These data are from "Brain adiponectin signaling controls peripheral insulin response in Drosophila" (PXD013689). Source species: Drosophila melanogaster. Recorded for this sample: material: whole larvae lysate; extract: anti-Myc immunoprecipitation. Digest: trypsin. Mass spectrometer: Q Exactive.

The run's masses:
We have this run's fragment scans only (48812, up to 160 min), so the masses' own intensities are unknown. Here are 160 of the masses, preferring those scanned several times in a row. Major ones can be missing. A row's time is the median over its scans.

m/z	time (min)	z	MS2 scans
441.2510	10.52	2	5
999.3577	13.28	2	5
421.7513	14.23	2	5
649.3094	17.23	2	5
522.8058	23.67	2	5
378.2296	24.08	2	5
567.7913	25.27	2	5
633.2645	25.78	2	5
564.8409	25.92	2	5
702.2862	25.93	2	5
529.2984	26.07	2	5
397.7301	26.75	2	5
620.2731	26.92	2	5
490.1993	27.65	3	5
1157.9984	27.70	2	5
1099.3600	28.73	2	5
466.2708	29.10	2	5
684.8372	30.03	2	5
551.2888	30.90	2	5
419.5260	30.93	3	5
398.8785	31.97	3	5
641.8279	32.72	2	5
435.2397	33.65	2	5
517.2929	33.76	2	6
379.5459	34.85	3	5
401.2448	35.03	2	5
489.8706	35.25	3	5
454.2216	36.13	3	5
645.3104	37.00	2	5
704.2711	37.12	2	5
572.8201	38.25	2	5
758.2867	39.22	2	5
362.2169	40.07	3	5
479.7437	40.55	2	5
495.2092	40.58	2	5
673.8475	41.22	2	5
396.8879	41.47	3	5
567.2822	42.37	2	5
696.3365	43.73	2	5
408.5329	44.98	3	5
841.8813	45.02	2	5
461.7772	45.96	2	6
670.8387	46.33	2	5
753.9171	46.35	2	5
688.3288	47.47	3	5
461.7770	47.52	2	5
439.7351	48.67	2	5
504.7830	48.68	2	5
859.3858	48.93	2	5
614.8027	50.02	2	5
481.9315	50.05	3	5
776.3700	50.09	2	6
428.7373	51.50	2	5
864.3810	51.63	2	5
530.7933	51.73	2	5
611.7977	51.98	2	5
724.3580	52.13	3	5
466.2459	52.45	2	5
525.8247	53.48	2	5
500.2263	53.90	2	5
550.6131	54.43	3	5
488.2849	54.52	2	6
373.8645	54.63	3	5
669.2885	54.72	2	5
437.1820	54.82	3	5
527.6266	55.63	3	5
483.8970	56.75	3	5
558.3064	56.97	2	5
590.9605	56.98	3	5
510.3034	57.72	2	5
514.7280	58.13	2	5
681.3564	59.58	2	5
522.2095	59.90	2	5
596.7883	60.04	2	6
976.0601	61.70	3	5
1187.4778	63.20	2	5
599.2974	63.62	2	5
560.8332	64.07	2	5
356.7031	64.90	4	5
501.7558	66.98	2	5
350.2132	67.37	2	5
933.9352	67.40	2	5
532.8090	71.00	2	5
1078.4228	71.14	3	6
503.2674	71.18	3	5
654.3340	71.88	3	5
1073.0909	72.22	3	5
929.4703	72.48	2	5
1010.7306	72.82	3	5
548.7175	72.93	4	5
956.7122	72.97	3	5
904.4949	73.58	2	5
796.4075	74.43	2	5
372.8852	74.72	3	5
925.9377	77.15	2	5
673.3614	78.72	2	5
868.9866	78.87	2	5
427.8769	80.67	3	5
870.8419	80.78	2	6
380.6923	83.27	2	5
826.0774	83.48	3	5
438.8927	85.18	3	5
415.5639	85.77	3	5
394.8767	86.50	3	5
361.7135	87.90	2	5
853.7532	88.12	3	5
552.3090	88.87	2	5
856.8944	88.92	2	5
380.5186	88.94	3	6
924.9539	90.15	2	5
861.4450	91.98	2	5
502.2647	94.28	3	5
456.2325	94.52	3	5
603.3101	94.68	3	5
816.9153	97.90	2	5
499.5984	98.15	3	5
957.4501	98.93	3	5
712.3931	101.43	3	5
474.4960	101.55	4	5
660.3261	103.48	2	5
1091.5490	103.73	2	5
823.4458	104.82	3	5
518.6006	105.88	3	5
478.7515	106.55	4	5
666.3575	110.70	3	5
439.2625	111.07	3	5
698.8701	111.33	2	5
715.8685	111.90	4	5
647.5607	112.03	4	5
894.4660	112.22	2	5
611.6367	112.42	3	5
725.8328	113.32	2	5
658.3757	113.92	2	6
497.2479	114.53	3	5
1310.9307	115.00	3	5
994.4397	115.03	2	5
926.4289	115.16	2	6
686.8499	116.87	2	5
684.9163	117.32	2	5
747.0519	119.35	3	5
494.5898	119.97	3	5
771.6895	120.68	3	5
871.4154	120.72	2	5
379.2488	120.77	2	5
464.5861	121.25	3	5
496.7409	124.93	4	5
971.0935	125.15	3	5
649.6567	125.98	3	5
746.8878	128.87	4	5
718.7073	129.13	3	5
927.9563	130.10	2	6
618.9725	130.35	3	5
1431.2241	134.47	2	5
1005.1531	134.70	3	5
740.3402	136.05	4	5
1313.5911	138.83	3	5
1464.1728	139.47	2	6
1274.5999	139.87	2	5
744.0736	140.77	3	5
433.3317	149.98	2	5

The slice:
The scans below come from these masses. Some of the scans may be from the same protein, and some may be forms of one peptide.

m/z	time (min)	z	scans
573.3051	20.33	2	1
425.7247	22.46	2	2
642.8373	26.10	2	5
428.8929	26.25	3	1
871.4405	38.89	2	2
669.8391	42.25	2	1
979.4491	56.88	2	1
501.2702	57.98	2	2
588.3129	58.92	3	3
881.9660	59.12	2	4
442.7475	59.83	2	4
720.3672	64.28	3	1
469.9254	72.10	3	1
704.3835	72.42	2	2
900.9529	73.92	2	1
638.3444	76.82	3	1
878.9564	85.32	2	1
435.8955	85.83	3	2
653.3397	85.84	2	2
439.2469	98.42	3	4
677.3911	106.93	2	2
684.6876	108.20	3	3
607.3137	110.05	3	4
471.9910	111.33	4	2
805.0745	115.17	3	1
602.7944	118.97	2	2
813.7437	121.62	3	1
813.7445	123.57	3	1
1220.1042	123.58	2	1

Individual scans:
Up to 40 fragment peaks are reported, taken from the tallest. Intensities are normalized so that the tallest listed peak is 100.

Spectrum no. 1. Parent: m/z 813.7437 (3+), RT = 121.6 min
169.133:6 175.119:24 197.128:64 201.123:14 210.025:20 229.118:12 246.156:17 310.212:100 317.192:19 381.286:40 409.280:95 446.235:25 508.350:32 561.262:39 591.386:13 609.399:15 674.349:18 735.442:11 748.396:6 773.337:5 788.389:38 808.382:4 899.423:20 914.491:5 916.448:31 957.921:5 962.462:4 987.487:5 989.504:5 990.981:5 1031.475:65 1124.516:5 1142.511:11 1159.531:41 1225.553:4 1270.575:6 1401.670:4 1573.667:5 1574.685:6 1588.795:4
Likeliest peptide: (+26.02)-LGLVVTSGLGDNQQDQNLDEAAR, probability 90%
Explained peaks: y(1) 175.119; y(2) 246.156; y(3) 317.192; y(4) 446.235; y(5) 561.262; y(6) 674.349; y(7) 788.389; y(8) 916.448; y(9) 1031.475; y(10) 1159.531; b(2) 197.128; b(3) 310.212; b(4) 409.280; b(5) 508.350; b(6) 609.399; y(8)-NH3 899.423; y(10)-NH3 1142.511; y(11)-NH3 1270.575; y(18)-NH3^2+ 957.921; b(6)-H2O 591.386; b(8)-H2O 735.442; a(2) 169.133; a(4) 381.286; VT internal 201.123; LD internal 229.118

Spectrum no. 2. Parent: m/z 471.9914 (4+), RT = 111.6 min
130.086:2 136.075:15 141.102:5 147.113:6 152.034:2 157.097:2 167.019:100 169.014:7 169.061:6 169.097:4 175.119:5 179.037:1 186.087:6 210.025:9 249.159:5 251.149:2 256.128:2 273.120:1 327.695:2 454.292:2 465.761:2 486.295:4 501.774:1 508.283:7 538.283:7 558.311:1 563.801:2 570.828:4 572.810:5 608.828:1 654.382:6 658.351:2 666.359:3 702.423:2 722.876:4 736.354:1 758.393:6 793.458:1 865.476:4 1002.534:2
Likeliest peptide: GQSPAEAELHYLENAKK, probability 99%
Explained peaks: y(1) 147.113; y(6) 702.423; y(7) 865.476; y(8) 1002.534; y(8)^2+ 501.774; y(9)^2+ 558.311; y(11)^2+ 658.351; y(12)^2+ 722.876; y(13)^2+ 758.393; y(14)^3+ 538.283; b(2) 186.087; b(3) 273.120; y(1)-NH3 130.086; b(2)-NH3 169.061; SPA internal 256.128; immonium Y 136.075

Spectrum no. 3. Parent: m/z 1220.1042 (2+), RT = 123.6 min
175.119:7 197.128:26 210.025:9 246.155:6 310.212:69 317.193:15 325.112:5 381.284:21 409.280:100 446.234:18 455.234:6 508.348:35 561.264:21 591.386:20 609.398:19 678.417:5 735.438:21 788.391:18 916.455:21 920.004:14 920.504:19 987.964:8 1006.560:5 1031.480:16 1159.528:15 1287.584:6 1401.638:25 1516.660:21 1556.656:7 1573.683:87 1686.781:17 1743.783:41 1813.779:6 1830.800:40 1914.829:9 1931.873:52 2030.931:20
The same neutral mass as scan 1, at another charge, but 2 min later. Shared peaks include scan 1's y(2), y(3), y(4), y(5), y(7), y(8), y(9) and y(10).
Likeliest peptide: (+26.02)-LGLVVTSGLGDNQQDQNLDEAAR, probability 90%
Explained peaks: y(1) 175.119; y(2) 246.155; y(3) 317.193; y(4) 446.234; y(5) 561.264; y(7) 788.391; y(8) 916.455; y(9) 1031.480; y(10) 1159.528; y(11) 1287.584; y(12) 1401.638; y(13) 1516.660; y(14) 1573.683; y(15) 1686.781; y(16) 1743.783; y(17) 1830.800; y(18) 1931.873; y(19) 2030.931; b(2) 197.128; b(3) 310.212; b(4) 409.280; b(5) 508.348; b(6) 609.398; y(14)-NH3 1556.656; y(17)-NH3 1813.779; y(18)-NH3 1914.829; b(6)-H2O 591.386; b(7)-H2O 678.417; b(8)-H2O 735.438; a(4) 381.284

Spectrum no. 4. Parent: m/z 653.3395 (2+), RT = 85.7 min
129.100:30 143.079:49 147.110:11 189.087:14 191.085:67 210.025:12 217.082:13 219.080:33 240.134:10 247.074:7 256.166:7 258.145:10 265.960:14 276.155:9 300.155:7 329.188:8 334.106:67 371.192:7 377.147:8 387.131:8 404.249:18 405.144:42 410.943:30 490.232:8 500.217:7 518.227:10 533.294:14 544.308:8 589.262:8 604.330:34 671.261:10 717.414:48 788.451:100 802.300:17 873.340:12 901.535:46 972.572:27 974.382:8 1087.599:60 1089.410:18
Likeliest peptide: SMDALALAEKEK, probability 99%
Explained peaks: y(1) 147.110; y(2) 276.155; y(3) 404.249; y(4) 533.294; y(5) 604.330; y(6) 717.414; y(7) 788.451; y(8) 901.535; y(9) 972.572; y(10) 1087.599; y(10)^2+ 544.308; b(2) 219.080; b(3) 334.106; b(4) 405.144; b(5) 518.227; b(6) 589.262; y(2)-H2O 258.145; b(4)-H2O 387.131; b(5)-H2O 500.217; a(2) 191.085; a(4) 377.147; a(5) 490.232; MD internal 247.074; ALA internal 256.166; DAL internal 300.155; DALA internal 371.192

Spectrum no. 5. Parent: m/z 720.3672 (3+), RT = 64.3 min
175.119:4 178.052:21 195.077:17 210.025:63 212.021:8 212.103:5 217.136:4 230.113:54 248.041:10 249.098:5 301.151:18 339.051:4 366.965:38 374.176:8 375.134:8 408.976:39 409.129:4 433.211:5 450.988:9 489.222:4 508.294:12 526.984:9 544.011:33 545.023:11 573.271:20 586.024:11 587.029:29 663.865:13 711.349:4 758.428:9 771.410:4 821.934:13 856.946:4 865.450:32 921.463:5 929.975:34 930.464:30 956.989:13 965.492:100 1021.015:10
Likeliest peptide: TQAESTNTPVDRTPPKFNR, probability 99%
Explained peaks: y(1) 175.119; y(6) 758.428; y(8)^2+ 508.294; y(11)^2+ 663.865; y(13)^2+ 771.410; y(14)^2+ 821.934; y(15)^2+ 865.450; y(16)^2+ 929.975; y(17)^2+ 965.492; b(2) 230.113; b(3) 301.151; y(15)-NH3^2+ 856.946; y(16)-NH3^2+ 921.463; y(18)-NH3^2+ 1021.015; b(2)-H2O 212.103

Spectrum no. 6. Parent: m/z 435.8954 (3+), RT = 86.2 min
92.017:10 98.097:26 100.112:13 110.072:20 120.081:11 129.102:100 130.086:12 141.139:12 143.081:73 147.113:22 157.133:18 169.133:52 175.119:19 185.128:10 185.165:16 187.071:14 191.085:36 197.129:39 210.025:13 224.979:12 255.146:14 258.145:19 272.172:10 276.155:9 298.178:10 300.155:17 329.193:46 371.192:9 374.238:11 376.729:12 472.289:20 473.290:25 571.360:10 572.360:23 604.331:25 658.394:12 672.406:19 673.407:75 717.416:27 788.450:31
The same neutral mass as scan 4, in a different charge state. Recurring here: scan 4's y(1), y(2), y(5), y(6) and y(7).
Likeliest peptide: SMDALALAEKEK, probability 90%
Explained peaks: y(1) 147.113; y(2) 276.155; y(5) 604.331; y(6) 717.416; y(7) 788.450; y(1)-H2O 129.102; y(1)-NH3 130.086; y(2)-H2O 258.145; a(2) 191.085

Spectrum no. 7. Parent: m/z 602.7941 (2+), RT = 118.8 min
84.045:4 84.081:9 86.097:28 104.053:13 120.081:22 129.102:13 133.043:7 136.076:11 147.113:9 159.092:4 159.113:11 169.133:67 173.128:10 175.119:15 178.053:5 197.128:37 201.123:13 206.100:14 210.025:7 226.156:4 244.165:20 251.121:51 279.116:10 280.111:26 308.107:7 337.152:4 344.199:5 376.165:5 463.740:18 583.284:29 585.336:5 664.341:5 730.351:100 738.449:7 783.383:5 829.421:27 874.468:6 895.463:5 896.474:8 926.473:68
Likeliest peptide: MFPVFGSTYR, probability 99%
Explained peaks: y(1) 175.119; y(5) 583.284; y(6) 730.351; y(7) 829.421; y(8) 926.473; y(8)^2+ 463.740; b(2) 279.116; b(3) 376.165; a(2) 251.121; PV-CO internal 169.133; PV internal 197.128; FPV internal 344.199; immonium M 104.053; immonium F 120.081; immonium Y 136.076

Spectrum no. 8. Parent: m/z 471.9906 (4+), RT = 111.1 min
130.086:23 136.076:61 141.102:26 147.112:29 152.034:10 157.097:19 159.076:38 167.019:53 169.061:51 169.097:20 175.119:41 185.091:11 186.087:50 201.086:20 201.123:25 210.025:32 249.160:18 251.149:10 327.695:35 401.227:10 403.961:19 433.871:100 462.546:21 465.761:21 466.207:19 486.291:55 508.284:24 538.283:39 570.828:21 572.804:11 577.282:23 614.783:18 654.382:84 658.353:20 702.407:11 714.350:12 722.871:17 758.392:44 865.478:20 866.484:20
The same precursor as scan 2 and at about the same time. Recurring here: scan 2's b(2), y(1), y(6), y(7), y(11)^2+, y(12)^2+, y(13)^2+ and y(14)^3+.
Likeliest peptide: GQSPAEAELHYLENAKK, probability 99%
Explained peaks: y(1) 147.112; y(6) 702.407; y(7) 865.478; y(11)^2+ 658.353; y(12)^2+ 722.871; y(13)^2+ 758.392; y(14)^3+ 538.283; y(14)^4+ 403.961; b(2) 186.087; y(1)-NH3 130.086; y(12)-NH3^2+ 714.350; b(2)-NH3 169.061; immonium Y 136.076; y(7) iso1 866.484

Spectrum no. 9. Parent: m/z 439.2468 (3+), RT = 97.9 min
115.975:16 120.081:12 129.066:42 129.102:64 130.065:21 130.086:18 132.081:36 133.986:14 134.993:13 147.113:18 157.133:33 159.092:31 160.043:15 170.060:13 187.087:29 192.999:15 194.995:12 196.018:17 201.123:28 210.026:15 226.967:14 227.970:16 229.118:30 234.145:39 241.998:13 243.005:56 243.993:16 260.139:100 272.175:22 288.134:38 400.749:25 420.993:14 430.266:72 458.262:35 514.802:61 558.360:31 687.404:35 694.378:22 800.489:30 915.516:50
Likeliest peptide: TWLDLEKPVSK, probability 99%
Explained peaks: y(1) 147.113; y(2) 234.145; y(4) 430.266; y(5) 558.360; y(6) 687.404; y(7) 800.489; y(7)^2+ 400.749; y(8) 915.516; y(8)^2+ 458.262; y(9)^2+ 514.802; b(2) 288.134; y(1)-H2O 129.102; y(1)-NH3 130.086; a(2) 260.139; LD-CO internal 201.123; LD internal 229.118; immonium W 159.092

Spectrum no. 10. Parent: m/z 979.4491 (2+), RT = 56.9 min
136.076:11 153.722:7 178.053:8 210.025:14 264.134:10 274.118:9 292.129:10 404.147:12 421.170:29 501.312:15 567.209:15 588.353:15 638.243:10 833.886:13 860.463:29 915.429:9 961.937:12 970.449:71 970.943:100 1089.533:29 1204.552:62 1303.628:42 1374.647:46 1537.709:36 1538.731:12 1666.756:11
Likeliest peptide: QYEYAVDNDGNTSPTRK, probability 99%
Explained peaks: y(4) 501.312; y(5) 588.353; y(8) 860.463; y(10) 1089.533; y(11) 1204.552; y(12) 1303.628; y(13) 1374.647; y(14) 1537.709; y(15) 1666.756; y(15)^2+ 833.886; y(16)^2+ 915.429; b(2) 292.129; b(3) 421.170; b(2)-H2O 274.118; b(3)-NH3 404.147; b(4)-NH3 567.209; b(5)-NH3 638.243; a(2) 264.134; precursor-H2O^2+ 970.449; precursor-NH3^2+ 970.943; immonium Y 136.076

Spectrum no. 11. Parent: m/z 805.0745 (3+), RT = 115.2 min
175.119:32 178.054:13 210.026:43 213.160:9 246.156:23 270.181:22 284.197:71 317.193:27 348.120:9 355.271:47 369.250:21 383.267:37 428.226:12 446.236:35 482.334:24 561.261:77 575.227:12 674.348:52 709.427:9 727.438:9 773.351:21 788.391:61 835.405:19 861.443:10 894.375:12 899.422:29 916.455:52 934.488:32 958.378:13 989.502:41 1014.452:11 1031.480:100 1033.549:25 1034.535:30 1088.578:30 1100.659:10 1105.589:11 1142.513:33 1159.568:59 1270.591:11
Against scan 3, the neutral mass is about 25.99 Da lighter. Shared peaks include scan 3's y(1), y(2), y(3), y(4), y(5), y(7), y(8) and y(9).
Likeliest peptide: LGLVVTSGLGDNQQDQNLDEAAR, probability 90%
Explained peaks: y(1) 175.119; y(2) 246.156; y(3) 317.193; y(4) 446.236; y(5) 561.261; y(6) 674.348; y(7) 788.391; y(8) 916.455; y(9) 1031.480; b(3) 284.197; b(4) 383.267; b(5) 482.334; b(8) 727.438; y(4)-H2O 428.226; y(8)-NH3 899.422; y(9)-NH3 1014.452; y(10)-NH3 1142.513; b(8)-H2O 709.427; a(4) 355.271; LV internal 213.160; GLV internal 270.181; GLVV internal 369.250

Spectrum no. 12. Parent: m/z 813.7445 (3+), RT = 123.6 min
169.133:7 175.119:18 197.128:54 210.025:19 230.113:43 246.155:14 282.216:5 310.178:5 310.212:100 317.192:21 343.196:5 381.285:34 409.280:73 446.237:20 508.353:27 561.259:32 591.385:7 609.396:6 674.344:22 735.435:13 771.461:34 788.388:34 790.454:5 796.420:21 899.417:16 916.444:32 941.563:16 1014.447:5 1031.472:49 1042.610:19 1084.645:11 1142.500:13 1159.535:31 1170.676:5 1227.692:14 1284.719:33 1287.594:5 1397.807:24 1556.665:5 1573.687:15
Same precursor as scan 1, but 2 min later. Shared peaks include that scan's y(3), y(4), y(5), y(6), y(7), y(8), y(9) and y(10).
Likeliest peptide: (+26.02)-LGLVVTSGLGDNQQDQNLDEAAR, probability 90%
Explained peaks: y(1) 175.119; y(2) 246.155; y(3) 317.192; y(4) 446.237; y(5) 561.259; y(6) 674.344; y(7) 788.388; y(8) 916.444; y(9) 1031.472; y(10) 1159.535; y(11) 1287.594; y(14) 1573.687; b(2) 197.128; b(3) 310.212; b(4) 409.280; b(5) 508.353; b(6) 609.396; y(8)-NH3 899.417; y(9)-NH3 1014.447; y(10)-NH3 1142.500; y(14)-NH3 1556.665; b(6)-H2O 591.385; b(8)-H2O 735.435; a(2) 169.133; a(3) 282.216; a(4) 381.285

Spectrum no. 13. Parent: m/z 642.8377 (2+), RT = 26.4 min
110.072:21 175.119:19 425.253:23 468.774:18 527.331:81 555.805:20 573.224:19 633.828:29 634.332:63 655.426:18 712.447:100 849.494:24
Likeliest peptide: SSSSSHGKPALAR, probability 99%
Explained peaks: y(1) 175.119; y(5) 527.331; y(6) 655.426; y(7) 712.447; y(8)^2+ 425.253; y(9)^2+ 468.774; y(11)^2+ 555.805; b(6) 573.224; precursor-H2O^2+ 633.828; immonium H 110.072

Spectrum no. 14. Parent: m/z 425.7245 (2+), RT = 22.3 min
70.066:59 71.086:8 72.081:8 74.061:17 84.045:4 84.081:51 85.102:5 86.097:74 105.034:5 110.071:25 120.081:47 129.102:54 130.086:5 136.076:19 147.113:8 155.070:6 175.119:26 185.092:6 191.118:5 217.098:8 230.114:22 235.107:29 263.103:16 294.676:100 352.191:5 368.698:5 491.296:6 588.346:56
Likeliest peptide: FDPSTKR, probability 70%; else none of these, probability 30%
Explained peaks: y(1) 175.119; y(4) 491.296; y(5) 588.346; y(5)^2+ 294.676; y(6)^2+ 352.191; b(2) 263.103; a(2) 235.107; PS internal 185.092; immonium P 70.066; immonium T 74.061; immonium K-NH3 84.081; immonium F 120.081

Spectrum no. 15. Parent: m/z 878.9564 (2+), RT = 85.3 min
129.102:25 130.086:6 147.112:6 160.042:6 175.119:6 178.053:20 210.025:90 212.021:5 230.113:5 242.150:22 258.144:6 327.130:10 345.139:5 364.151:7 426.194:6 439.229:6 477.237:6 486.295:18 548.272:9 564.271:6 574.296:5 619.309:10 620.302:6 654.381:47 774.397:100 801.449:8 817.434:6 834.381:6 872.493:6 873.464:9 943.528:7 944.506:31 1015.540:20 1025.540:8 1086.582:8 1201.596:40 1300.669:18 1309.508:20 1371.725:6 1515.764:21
Likeliest peptide: LQGSAVDAAAVPLSDSQK, probability 99%
Explained peaks: y(1) 147.112; y(4) 477.237; y(5) 564.271; y(7) 774.397; y(8) 873.464; y(9) 944.506; y(10) 1015.540; y(11) 1086.582; y(12) 1201.596; y(13) 1300.669; y(14) 1371.725; y(16) 1515.764; b(2) 242.150; y(1)-H2O 129.102; y(1)-NH3 130.086; y(2)-NH3 258.144; b(5)-H2O 439.229

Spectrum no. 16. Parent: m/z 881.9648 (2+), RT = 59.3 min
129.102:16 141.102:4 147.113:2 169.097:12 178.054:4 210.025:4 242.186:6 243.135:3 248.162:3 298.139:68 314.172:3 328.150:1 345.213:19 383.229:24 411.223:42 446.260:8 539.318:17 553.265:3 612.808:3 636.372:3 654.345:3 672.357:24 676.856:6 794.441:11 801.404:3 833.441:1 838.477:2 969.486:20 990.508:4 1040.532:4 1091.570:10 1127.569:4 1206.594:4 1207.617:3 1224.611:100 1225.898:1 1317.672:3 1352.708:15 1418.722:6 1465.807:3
Likeliest peptide: PAEIKPSAPAEPETPTK, probability 99%
Explained peaks: y(1) 147.113; y(2) 248.162; y(3) 345.213; y(4) 446.260; y(6) 672.357; y(7) 801.404; y(9) 969.486; y(10) 1040.532; y(11) 1127.569; y(12) 1224.611; y(12)^2+ 612.808; y(13) 1352.708; y(13)^2+ 676.856; y(14) 1465.807; y(16)^2+ 833.441; b(2) 169.097; b(3) 298.139; b(4) 411.223; b(5) 539.318; b(6) 636.372; b(8) 794.441; b(11) 1091.570; b(13) 1317.672; b(14) 1418.722; y(1)-H2O 129.102; y(6)-H2O 654.345; y(12)-H2O 1206.594; a(2) 141.102; a(4) 383.229; IK internal 242.186; EI internal 243.135; AEI internal 314.172; PET internal 328.150; PSAPAE internal 553.265

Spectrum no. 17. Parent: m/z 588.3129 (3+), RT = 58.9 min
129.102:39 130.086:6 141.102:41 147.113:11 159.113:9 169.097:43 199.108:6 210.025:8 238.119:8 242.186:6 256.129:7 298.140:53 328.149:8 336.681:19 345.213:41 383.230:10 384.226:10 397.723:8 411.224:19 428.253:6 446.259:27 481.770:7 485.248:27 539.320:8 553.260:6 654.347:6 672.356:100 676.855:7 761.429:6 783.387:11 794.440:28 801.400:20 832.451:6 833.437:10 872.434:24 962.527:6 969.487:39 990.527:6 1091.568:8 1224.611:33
The same neutral mass as scan 16, at another charge and at about the same time. The peaks in common include that scan's y(3), y(4), y(6), y(7), y(9), y(12), y(13)^2+ and y(16)^2+.
Likeliest peptide: PAEIKPSAPAEPETPTK, probability 99%
Explained peaks: y(1) 147.113; y(3) 345.213; y(4) 446.259; y(6) 672.356; y(6)^2+ 336.681; y(7) 801.400; y(8) 872.434; y(9) 969.487; y(9)^2+ 485.248; y(12) 1224.611; y(13)^2+ 676.855; y(16)^2+ 833.437; b(2) 169.097; b(3) 298.140; b(4) 411.224; b(5) 539.320; b(8) 794.440; b(8)^2+ 397.723; b(10) 962.527; b(10)^2+ 481.770; b(11) 1091.568; y(1)-H2O 129.102; y(1)-NH3 130.086; y(4)-H2O 428.253; y(6)-H2O 654.347; y(7)-H2O 783.387; a(2) 141.102; a(4) 383.230; TP internal 199.108; PSA-H2O internal 238.119; IK internal 242.186; PSA internal 256.129; PET internal 328.149; KPSA internal 384.226; PSAPAE internal 553.260

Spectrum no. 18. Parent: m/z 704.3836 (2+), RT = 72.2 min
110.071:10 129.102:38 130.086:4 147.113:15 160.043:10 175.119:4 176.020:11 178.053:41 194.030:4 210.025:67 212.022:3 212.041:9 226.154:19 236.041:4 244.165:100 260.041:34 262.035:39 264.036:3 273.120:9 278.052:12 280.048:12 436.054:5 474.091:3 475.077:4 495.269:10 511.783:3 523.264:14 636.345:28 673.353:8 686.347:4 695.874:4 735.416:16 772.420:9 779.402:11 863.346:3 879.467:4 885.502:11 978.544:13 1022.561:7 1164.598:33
Likeliest peptide: TGNLHLVSGVADPK, probability 99%
Explained peaks: y(1) 147.113; y(2) 244.165; y(7) 673.353; y(8) 772.420; y(9) 885.502; y(10) 1022.561; y(10)^2+ 511.783; b(3) 273.120; b(5) 523.264; b(6) 636.345; b(7) 735.416; b(9) 879.467; b(10) 978.544; b(12) 1164.598; y(1)-H2O 129.102; y(1)-NH3 130.086; y(2)-H2O 226.154; a(5) 495.269; precursor-NH3^2+ 695.874; immonium H 110.071

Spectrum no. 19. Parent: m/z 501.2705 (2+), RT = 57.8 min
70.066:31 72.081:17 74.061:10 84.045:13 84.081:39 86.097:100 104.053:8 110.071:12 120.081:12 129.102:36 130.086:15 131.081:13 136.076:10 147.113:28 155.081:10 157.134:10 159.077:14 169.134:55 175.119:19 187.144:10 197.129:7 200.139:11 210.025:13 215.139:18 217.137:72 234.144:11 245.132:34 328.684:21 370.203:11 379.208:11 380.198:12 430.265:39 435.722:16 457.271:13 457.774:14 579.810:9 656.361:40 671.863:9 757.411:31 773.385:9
Likeliest peptide: LMTPEPVSK, probability 99%
Explained peaks: y(1) 147.113; y(2) 234.144; y(4) 430.265; y(6) 656.361; y(6)^2+ 328.684; y(7) 757.411; y(7)^2+ 379.208; b(2) 245.132; y(1)-H2O 129.102; y(1)-NH3 130.086; y(7)-H2O^2+ 370.203; y(8)-H2O^2+ 435.722; a(2) 217.137; PV-CO internal 169.134; PV internal 197.129; immonium P 70.066; immonium V 72.081; immonium T 74.061; immonium E-H2O 84.045; immonium K-NH3 84.081; immonium L/I 86.097; immonium M 104.053

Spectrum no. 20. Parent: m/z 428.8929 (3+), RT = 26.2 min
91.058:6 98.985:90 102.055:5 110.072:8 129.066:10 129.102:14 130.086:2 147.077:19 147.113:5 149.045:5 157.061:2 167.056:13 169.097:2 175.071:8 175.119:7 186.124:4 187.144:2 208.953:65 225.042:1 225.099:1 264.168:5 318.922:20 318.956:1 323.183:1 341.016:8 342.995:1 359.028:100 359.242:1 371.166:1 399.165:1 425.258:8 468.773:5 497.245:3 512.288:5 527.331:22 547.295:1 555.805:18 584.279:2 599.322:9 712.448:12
Same neutral mass as scan 13, at another charge and at about the same time. Recurring here: that scan's y(1), y(5), y(7), y(8)^2+, y(9)^2+ and y(11)^2+.
Likeliest peptide: SSSSSHGKPALAR, probability 99%
Explained peaks: y(1) 175.119; y(3) 359.242; y(5) 527.331; y(5)^2+ 264.168; y(7) 712.448; y(8)^2+ 425.258; y(9)^2+ 468.773; y(10)^2+ 512.288; y(11)^2+ 555.805; y(12)^2+ 599.322; b(2) 175.071; y(11)-NH3^2+ 547.295; b(2)-H2O 157.061; b(8)-NH3^2+ 371.166; a(2) 147.077; HGK internal 323.183; SSSH internal 399.165; immonium H 110.072

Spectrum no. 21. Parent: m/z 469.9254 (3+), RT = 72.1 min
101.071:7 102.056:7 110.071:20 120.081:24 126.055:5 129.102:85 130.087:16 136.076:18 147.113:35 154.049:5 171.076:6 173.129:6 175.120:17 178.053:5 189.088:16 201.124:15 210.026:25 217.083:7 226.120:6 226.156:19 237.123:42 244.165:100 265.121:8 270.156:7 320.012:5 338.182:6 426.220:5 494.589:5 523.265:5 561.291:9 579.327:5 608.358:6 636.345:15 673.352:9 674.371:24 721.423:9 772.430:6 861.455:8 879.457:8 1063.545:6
The same neutral mass as scan 18, in a different charge state and at about the same time. The peaks in common include that scan's b(5), b(6), b(9), y(1), y(2), y(7) and y(8).
Likeliest peptide: TGNLHLVSGVADPK, probability 90%
Explained peaks: y(1) 147.113; y(2) 244.165; y(7) 673.352; y(8) 772.430; b(5) 523.265; b(6) 636.345; b(9) 879.457; y(1)-H2O 129.102; y(1)-NH3 130.087; y(2)-H2O 226.156; b(9)-H2O 861.455; immonium H 110.071

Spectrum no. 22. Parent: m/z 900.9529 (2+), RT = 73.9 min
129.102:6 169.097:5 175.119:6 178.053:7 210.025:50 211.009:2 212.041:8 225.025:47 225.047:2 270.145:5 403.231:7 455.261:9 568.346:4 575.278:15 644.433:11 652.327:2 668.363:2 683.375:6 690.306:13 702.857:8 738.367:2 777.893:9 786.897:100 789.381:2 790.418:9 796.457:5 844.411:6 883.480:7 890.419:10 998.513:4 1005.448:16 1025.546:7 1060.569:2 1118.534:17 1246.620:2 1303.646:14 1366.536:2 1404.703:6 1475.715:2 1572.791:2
Likeliest peptide: IDPATGKIDTVN(+0.98)GDVER, probability 99%
Explained peaks: y(1) 175.119; y(3) 403.231; y(5) 575.278; y(6) 690.306; y(7) 789.381; y(8) 890.419; y(9) 1005.448; y(10) 1118.534; y(11) 1246.620; y(12) 1303.646; y(12)^2+ 652.327; y(13) 1404.703; y(13)^2+ 702.857; y(14) 1475.715; y(14)^2+ 738.367; y(15) 1572.791; y(15)^2+ 786.897; y(16)^2+ 844.411; b(7) 683.375; b(8) 796.457; y(15)-H2O^2+ 777.893; PA internal 169.097; PAT internal 270.145; PATGK internal 455.261; PATGKI internal 568.346

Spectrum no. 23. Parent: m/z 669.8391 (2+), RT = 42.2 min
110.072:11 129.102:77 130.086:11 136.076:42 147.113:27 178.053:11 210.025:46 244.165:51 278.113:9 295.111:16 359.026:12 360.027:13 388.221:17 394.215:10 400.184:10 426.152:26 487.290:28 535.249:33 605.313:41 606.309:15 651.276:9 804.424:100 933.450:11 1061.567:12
Likeliest peptide: YNKEPGYVGPSK, probability 99%
Explained peaks: y(1) 147.113; y(4) 388.221; y(5) 487.290; y(8) 804.424; y(9) 933.450; y(10) 1061.567; b(2) 278.113; b(4) 535.249; y(1)-H2O 129.102; y(1)-NH3 130.086; immonium Y 136.076

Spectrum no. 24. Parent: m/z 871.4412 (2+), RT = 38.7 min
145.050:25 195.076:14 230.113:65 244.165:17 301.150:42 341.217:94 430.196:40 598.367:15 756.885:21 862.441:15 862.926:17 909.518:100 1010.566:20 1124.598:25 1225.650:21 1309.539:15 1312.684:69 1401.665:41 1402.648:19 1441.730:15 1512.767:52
Compared with scan 5, the neutral mass is about 417.21 Da lighter. The peaks in common include that scan's b(2) and b(3). Shifted by that mass, divided by the ion's charge: that scan's y(6) to 341.217 (y(3) here), y(17)^2+ to 756.885 (y(14)^2+ here).
Likeliest peptide: TQAESTNTPVDRTPPK, probability 99%
Explained peaks: y(2) 244.165; y(3) 341.217; y(5) 598.367; y(8) 909.518; y(9) 1010.566; y(10) 1124.598; y(11) 1225.650; y(12) 1312.684; y(13) 1441.730; y(14) 1512.767; y(14)^2+ 756.885; b(2) 230.113; b(3) 301.150; b(4) 430.196; b(13) 1401.665; precursor-H2O^2+ 862.441; precursor-NH3^2+ 862.926

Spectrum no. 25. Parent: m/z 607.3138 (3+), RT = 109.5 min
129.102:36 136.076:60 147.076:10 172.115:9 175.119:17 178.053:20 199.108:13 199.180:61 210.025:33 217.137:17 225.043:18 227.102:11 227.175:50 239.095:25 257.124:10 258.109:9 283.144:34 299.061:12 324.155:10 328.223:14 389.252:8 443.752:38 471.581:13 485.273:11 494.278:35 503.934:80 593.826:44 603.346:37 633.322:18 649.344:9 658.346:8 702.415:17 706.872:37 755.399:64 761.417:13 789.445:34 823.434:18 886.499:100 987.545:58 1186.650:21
Likeliest peptide: FYPPEPSQLKEDITR, probability 99%
Explained peaks: y(1) 175.119; y(3) 389.252; y(5) 633.322; y(6) 761.417; y(10) 1186.650; y(10)^2+ 593.826; y(11)^2+ 658.346; y(12)^2+ 706.872; y(12)^3+ 471.581; y(13)^2+ 755.399; y(13)^3+ 503.934; y(11)-H2O^2+ 649.344; a(2) 283.144; PPE internal 324.155; immonium Y 136.076

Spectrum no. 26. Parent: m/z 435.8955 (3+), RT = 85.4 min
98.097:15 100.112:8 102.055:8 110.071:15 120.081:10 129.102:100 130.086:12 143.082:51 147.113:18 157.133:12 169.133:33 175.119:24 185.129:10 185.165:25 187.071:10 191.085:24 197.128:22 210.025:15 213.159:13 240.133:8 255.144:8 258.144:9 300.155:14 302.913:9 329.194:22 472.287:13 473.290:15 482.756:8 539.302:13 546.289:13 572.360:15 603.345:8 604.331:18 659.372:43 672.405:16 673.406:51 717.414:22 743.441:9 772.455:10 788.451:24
Same neutral mass as scan 4, in a different charge state and at about the same time. Recurring here: that scan's y(1), y(5), y(6) and y(7).
Likeliest peptide: SMDALALAEKEK, probability 90%
Explained peaks: y(1) 147.113; y(5) 604.331; y(6) 717.414; y(7) 788.451; y(1)-H2O 129.102; y(1)-NH3 130.086; y(2)-H2O 258.144; a(2) 191.085; immonium E 102.055

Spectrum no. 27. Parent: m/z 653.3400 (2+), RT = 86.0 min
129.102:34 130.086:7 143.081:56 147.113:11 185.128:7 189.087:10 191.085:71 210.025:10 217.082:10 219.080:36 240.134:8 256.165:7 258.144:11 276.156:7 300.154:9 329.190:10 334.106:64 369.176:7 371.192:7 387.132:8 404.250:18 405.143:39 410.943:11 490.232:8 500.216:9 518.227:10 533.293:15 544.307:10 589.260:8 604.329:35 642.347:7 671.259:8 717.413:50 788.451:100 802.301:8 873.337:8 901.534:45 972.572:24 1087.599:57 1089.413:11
Same neutral mass as scan 26, at another charge. The peaks in common include scan 26's y(1), y(5), y(6) and y(7).
Likeliest peptide: SMDALALAEKEK, probability 99%
Explained peaks: y(1) 147.113; y(2) 276.156; y(3) 404.250; y(4) 533.293; y(5) 604.329; y(6) 717.413; y(7) 788.451; y(8) 901.534; y(9) 972.572; y(10) 1087.599; y(10)^2+ 544.307; b(2) 219.080; b(3) 334.106; b(4) 405.143; b(5) 518.227; b(6) 589.260; y(1)-H2O 129.102; y(1)-NH3 130.086; y(2)-H2O 258.144; b(4)-H2O 387.132; b(5)-H2O 500.216; a(2) 191.085; a(5) 490.232; AL internal 185.128; ALA internal 256.165; DAL internal 300.154; DALA internal 371.192

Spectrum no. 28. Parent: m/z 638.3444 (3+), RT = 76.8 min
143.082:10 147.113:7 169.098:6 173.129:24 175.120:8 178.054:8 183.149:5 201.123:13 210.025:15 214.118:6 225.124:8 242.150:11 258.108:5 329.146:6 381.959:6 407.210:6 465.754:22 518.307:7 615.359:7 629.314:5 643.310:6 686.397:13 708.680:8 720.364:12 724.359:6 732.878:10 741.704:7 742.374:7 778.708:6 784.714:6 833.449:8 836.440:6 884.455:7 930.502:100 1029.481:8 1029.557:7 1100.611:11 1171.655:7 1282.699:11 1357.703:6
Relative to scan 15, the neutral mass is about 156.11 Da heavier. Recurring here: scan 15's b(2). Moved by the same mass: scan 15's y(7) to 930.502 (y(8) here), y(8) to 1029.557 (y(9) here), y(9) to 1100.611 (y(10) here), y(10) to 1171.655 (y(11) here), y(12) to 1357.703 (y(13) here).
Likeliest peptide: LQGSAVDAAAVPLSDSQKR, probability 99%
Explained peaks: y(1) 175.120; y(4) 518.307; y(6) 720.364; y(7) 833.449; y(8) 930.502; y(8)^2+ 465.754; y(9) 1029.557; y(10) 1100.611; y(11) 1171.655; y(13) 1357.703; y(17)^2+ 836.440; b(2) 242.150; b(8) 742.374; b(10) 884.455; b(2)-NH3 225.124; b(8)-H2O 724.359; LS-CO internal 173.129; LS internal 201.123; DAA internal 258.108
Apparently also in the isolation window: AAADATKPEQQLAAVQAAR, charge 3, m/z 637.34; its peaks: b(2) 143.082; b(3) 214.118; b(4) 329.146; y(6) 615.359; y(7) 686.397

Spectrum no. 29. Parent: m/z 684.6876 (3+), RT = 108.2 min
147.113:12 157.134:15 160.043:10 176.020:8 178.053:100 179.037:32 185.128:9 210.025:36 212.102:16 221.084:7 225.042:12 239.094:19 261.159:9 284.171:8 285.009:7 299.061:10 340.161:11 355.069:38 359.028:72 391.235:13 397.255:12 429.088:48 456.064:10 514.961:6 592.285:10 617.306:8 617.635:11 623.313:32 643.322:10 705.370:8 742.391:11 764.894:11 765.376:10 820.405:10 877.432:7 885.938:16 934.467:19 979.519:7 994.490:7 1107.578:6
Likeliest peptide: IAPNQTAELEDKVMDLHK, probability 90%
Explained peaks: y(1) 147.113; y(2) 284.171; y(3) 397.255; y(5) 643.322; y(6) 742.391; y(13)^2+ 764.894; y(15)^2+ 885.938; y(16)^2+ 934.467; y(16)^3+ 623.313; b(2) 185.128; b(13)^2+ 705.370; y(14)-NH3^2+ 820.405; y(15)-NH3^2+ 877.432; a(2) 157.134; PNQ internal 340.161

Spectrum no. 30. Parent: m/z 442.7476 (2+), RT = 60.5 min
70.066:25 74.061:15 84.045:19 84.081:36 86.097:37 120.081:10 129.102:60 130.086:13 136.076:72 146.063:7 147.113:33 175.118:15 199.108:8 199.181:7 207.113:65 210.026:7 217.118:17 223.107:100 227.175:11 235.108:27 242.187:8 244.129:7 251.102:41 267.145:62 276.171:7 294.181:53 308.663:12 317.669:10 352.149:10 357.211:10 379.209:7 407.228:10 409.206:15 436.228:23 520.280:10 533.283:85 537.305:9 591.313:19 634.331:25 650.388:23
Likeliest peptide: AYLKDFK, probability 99%
Explained peaks: y(1) 147.113; y(2) 294.181; y(3) 409.206; y(4) 537.305; y(5) 650.388; y(6)^2+ 407.228; b(2) 235.108; b(5) 591.313; y(1)-H2O 129.102; y(1)-NH3 130.086; y(2)-H2O 276.171; y(4)-NH3 520.280; a(2) 207.113; LKD internal 357.211; immonium K-NH3 84.081; immonium L/I 86.097; immonium F 120.081; immonium Y 136.076

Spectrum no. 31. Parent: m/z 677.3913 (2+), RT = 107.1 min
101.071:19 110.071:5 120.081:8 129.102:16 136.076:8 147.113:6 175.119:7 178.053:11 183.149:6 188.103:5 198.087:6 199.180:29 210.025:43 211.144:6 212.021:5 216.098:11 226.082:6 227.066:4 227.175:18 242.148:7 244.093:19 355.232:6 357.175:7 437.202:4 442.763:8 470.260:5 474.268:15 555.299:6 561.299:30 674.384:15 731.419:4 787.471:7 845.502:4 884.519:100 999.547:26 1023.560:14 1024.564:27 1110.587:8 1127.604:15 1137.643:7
Likeliest peptide: LLQDPLLSPTTR, probability 99%
Explained peaks: y(1) 175.119; y(4) 474.268; y(5) 561.299; y(6) 674.384; y(7) 787.471; y(8) 884.519; y(8)^2+ 442.763; y(9) 999.547; y(10) 1127.604; b(2) 227.175; b(3) 355.232; b(4) 470.260; y(10)-NH3 1110.587; y(10)-H2O^2+ 555.299; a(2) 199.180; PL-CO internal 183.149; PL internal 211.144; QD-CO internal 216.098; LQ internal 242.148; QD internal 244.093; LQD internal 357.175; immonium Q 101.071

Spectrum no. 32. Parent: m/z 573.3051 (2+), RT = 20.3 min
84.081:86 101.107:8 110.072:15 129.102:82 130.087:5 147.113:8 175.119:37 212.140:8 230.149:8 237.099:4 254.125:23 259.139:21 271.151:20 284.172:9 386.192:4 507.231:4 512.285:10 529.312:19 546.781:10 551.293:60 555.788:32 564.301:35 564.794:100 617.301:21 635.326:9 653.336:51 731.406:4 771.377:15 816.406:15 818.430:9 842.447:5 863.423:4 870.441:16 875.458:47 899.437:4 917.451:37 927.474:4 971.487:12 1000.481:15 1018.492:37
Likeliest peptide: NRGSTTPGVTR, probability 99%
Explained peaks: y(1) 175.119; y(5) 529.312; y(7) 731.406; y(8) 818.430; y(9) 875.458; b(2) 271.151; b(6) 617.301; b(8) 771.377; b(8)^2+ 386.192; b(9) 870.441; b(10) 971.487; y(2)-NH3 259.139; y(5)-NH3 512.285; b(2)-NH3 254.125; a(9) 842.447; precursor-H2O^2+ 564.301; precursor-NH3^2+ 564.794
Apparently also in the isolation window: KTTYPNASHK, charge 2, m/z 573.80; its peaks: y(1) 147.113; b(2) 230.149; y(2) 284.172; y(6) 653.336; y(7) 816.406; b(8) 863.423; y(8) 917.451; b(9) 1000.481; y(9) 1018.492

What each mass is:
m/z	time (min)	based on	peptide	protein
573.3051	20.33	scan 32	NRGSTTPGVTR	cora
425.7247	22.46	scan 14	FDPSTKR (uncertain)	cora, if the peptide is right
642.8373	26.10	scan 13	SSSSSHGKPALAR	cora
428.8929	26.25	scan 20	SSSSSHGKPALAR	cora
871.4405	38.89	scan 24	TQAESTNTPVDRTPPK	cora
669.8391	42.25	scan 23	YNKEPGYVGPSK	cora
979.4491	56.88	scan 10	QYEYAVDNDGNTSPTRK	cora
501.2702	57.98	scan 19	LMTPEPVSK	cora
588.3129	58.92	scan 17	PAEIKPSAPAEPETPTK	cora
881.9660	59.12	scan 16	PAEIKPSAPAEPETPTK	cora
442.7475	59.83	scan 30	AYLKDFK	cora
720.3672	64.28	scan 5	TQAESTNTPVDRTPPKFNR	cora
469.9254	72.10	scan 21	TGNLHLVSGVADPK	cora
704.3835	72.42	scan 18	TGNLHLVSGVADPK	cora
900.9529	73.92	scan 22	IDPATGKIDTVN(+0.98)GDVER	cora
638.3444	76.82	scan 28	LQGSAVDAAAVPLSDSQKR	cora
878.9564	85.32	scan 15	LQGSAVDAAAVPLSDSQK	cora
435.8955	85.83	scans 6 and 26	SMDALALAEKEK	cora
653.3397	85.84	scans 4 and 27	SMDALALAEKEK	cora
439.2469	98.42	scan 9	TWLDLEKPVSK	cora
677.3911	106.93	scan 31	LLQDPLLSPTTR	cora
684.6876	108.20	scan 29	IAPNQTAELEDKVMDLHK	cora
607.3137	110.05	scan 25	FYPPEPSQLKEDITR	cora
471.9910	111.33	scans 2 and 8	GQSPAEAELHYLENAKK	cora
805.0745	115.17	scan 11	LGLVVTSGLGDNQQDQNLDEAAR	cora
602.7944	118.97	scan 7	MFPVFGSTYR	cora
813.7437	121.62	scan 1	(+26.02)-LGLVVTSGLGDNQQDQNLDEAAR	cora
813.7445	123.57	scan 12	(+26.02)-LGLVVTSGLGDNQQDQNLDEAAR	cora
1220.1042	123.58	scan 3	(+26.02)-LGLVVTSGLGDNQQDQNLDEAAR	cora

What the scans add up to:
- Scans 1, 2, 3, 4, 5, 6, 7, 8, 9, 10, 11, 12, 13, 15, 16, 17, 18, 19, 20, 21, 22, 23, 24, 25, 26, 27, 28, 29, 30, 31 and 32: 21 peptides of Protein 4.1 homolog (cora, Q9V8R9). These scans cover residues 2-18, 23-35, 85-95, 110-124, 171-195, 199-215, 312-320, 323-332, 337-355, 366-377, 516-538, 543-570, 652-663, 666-684, 719-730, 854-867 and 898-914 of its 1698 residues. Scan 14 may belong here too.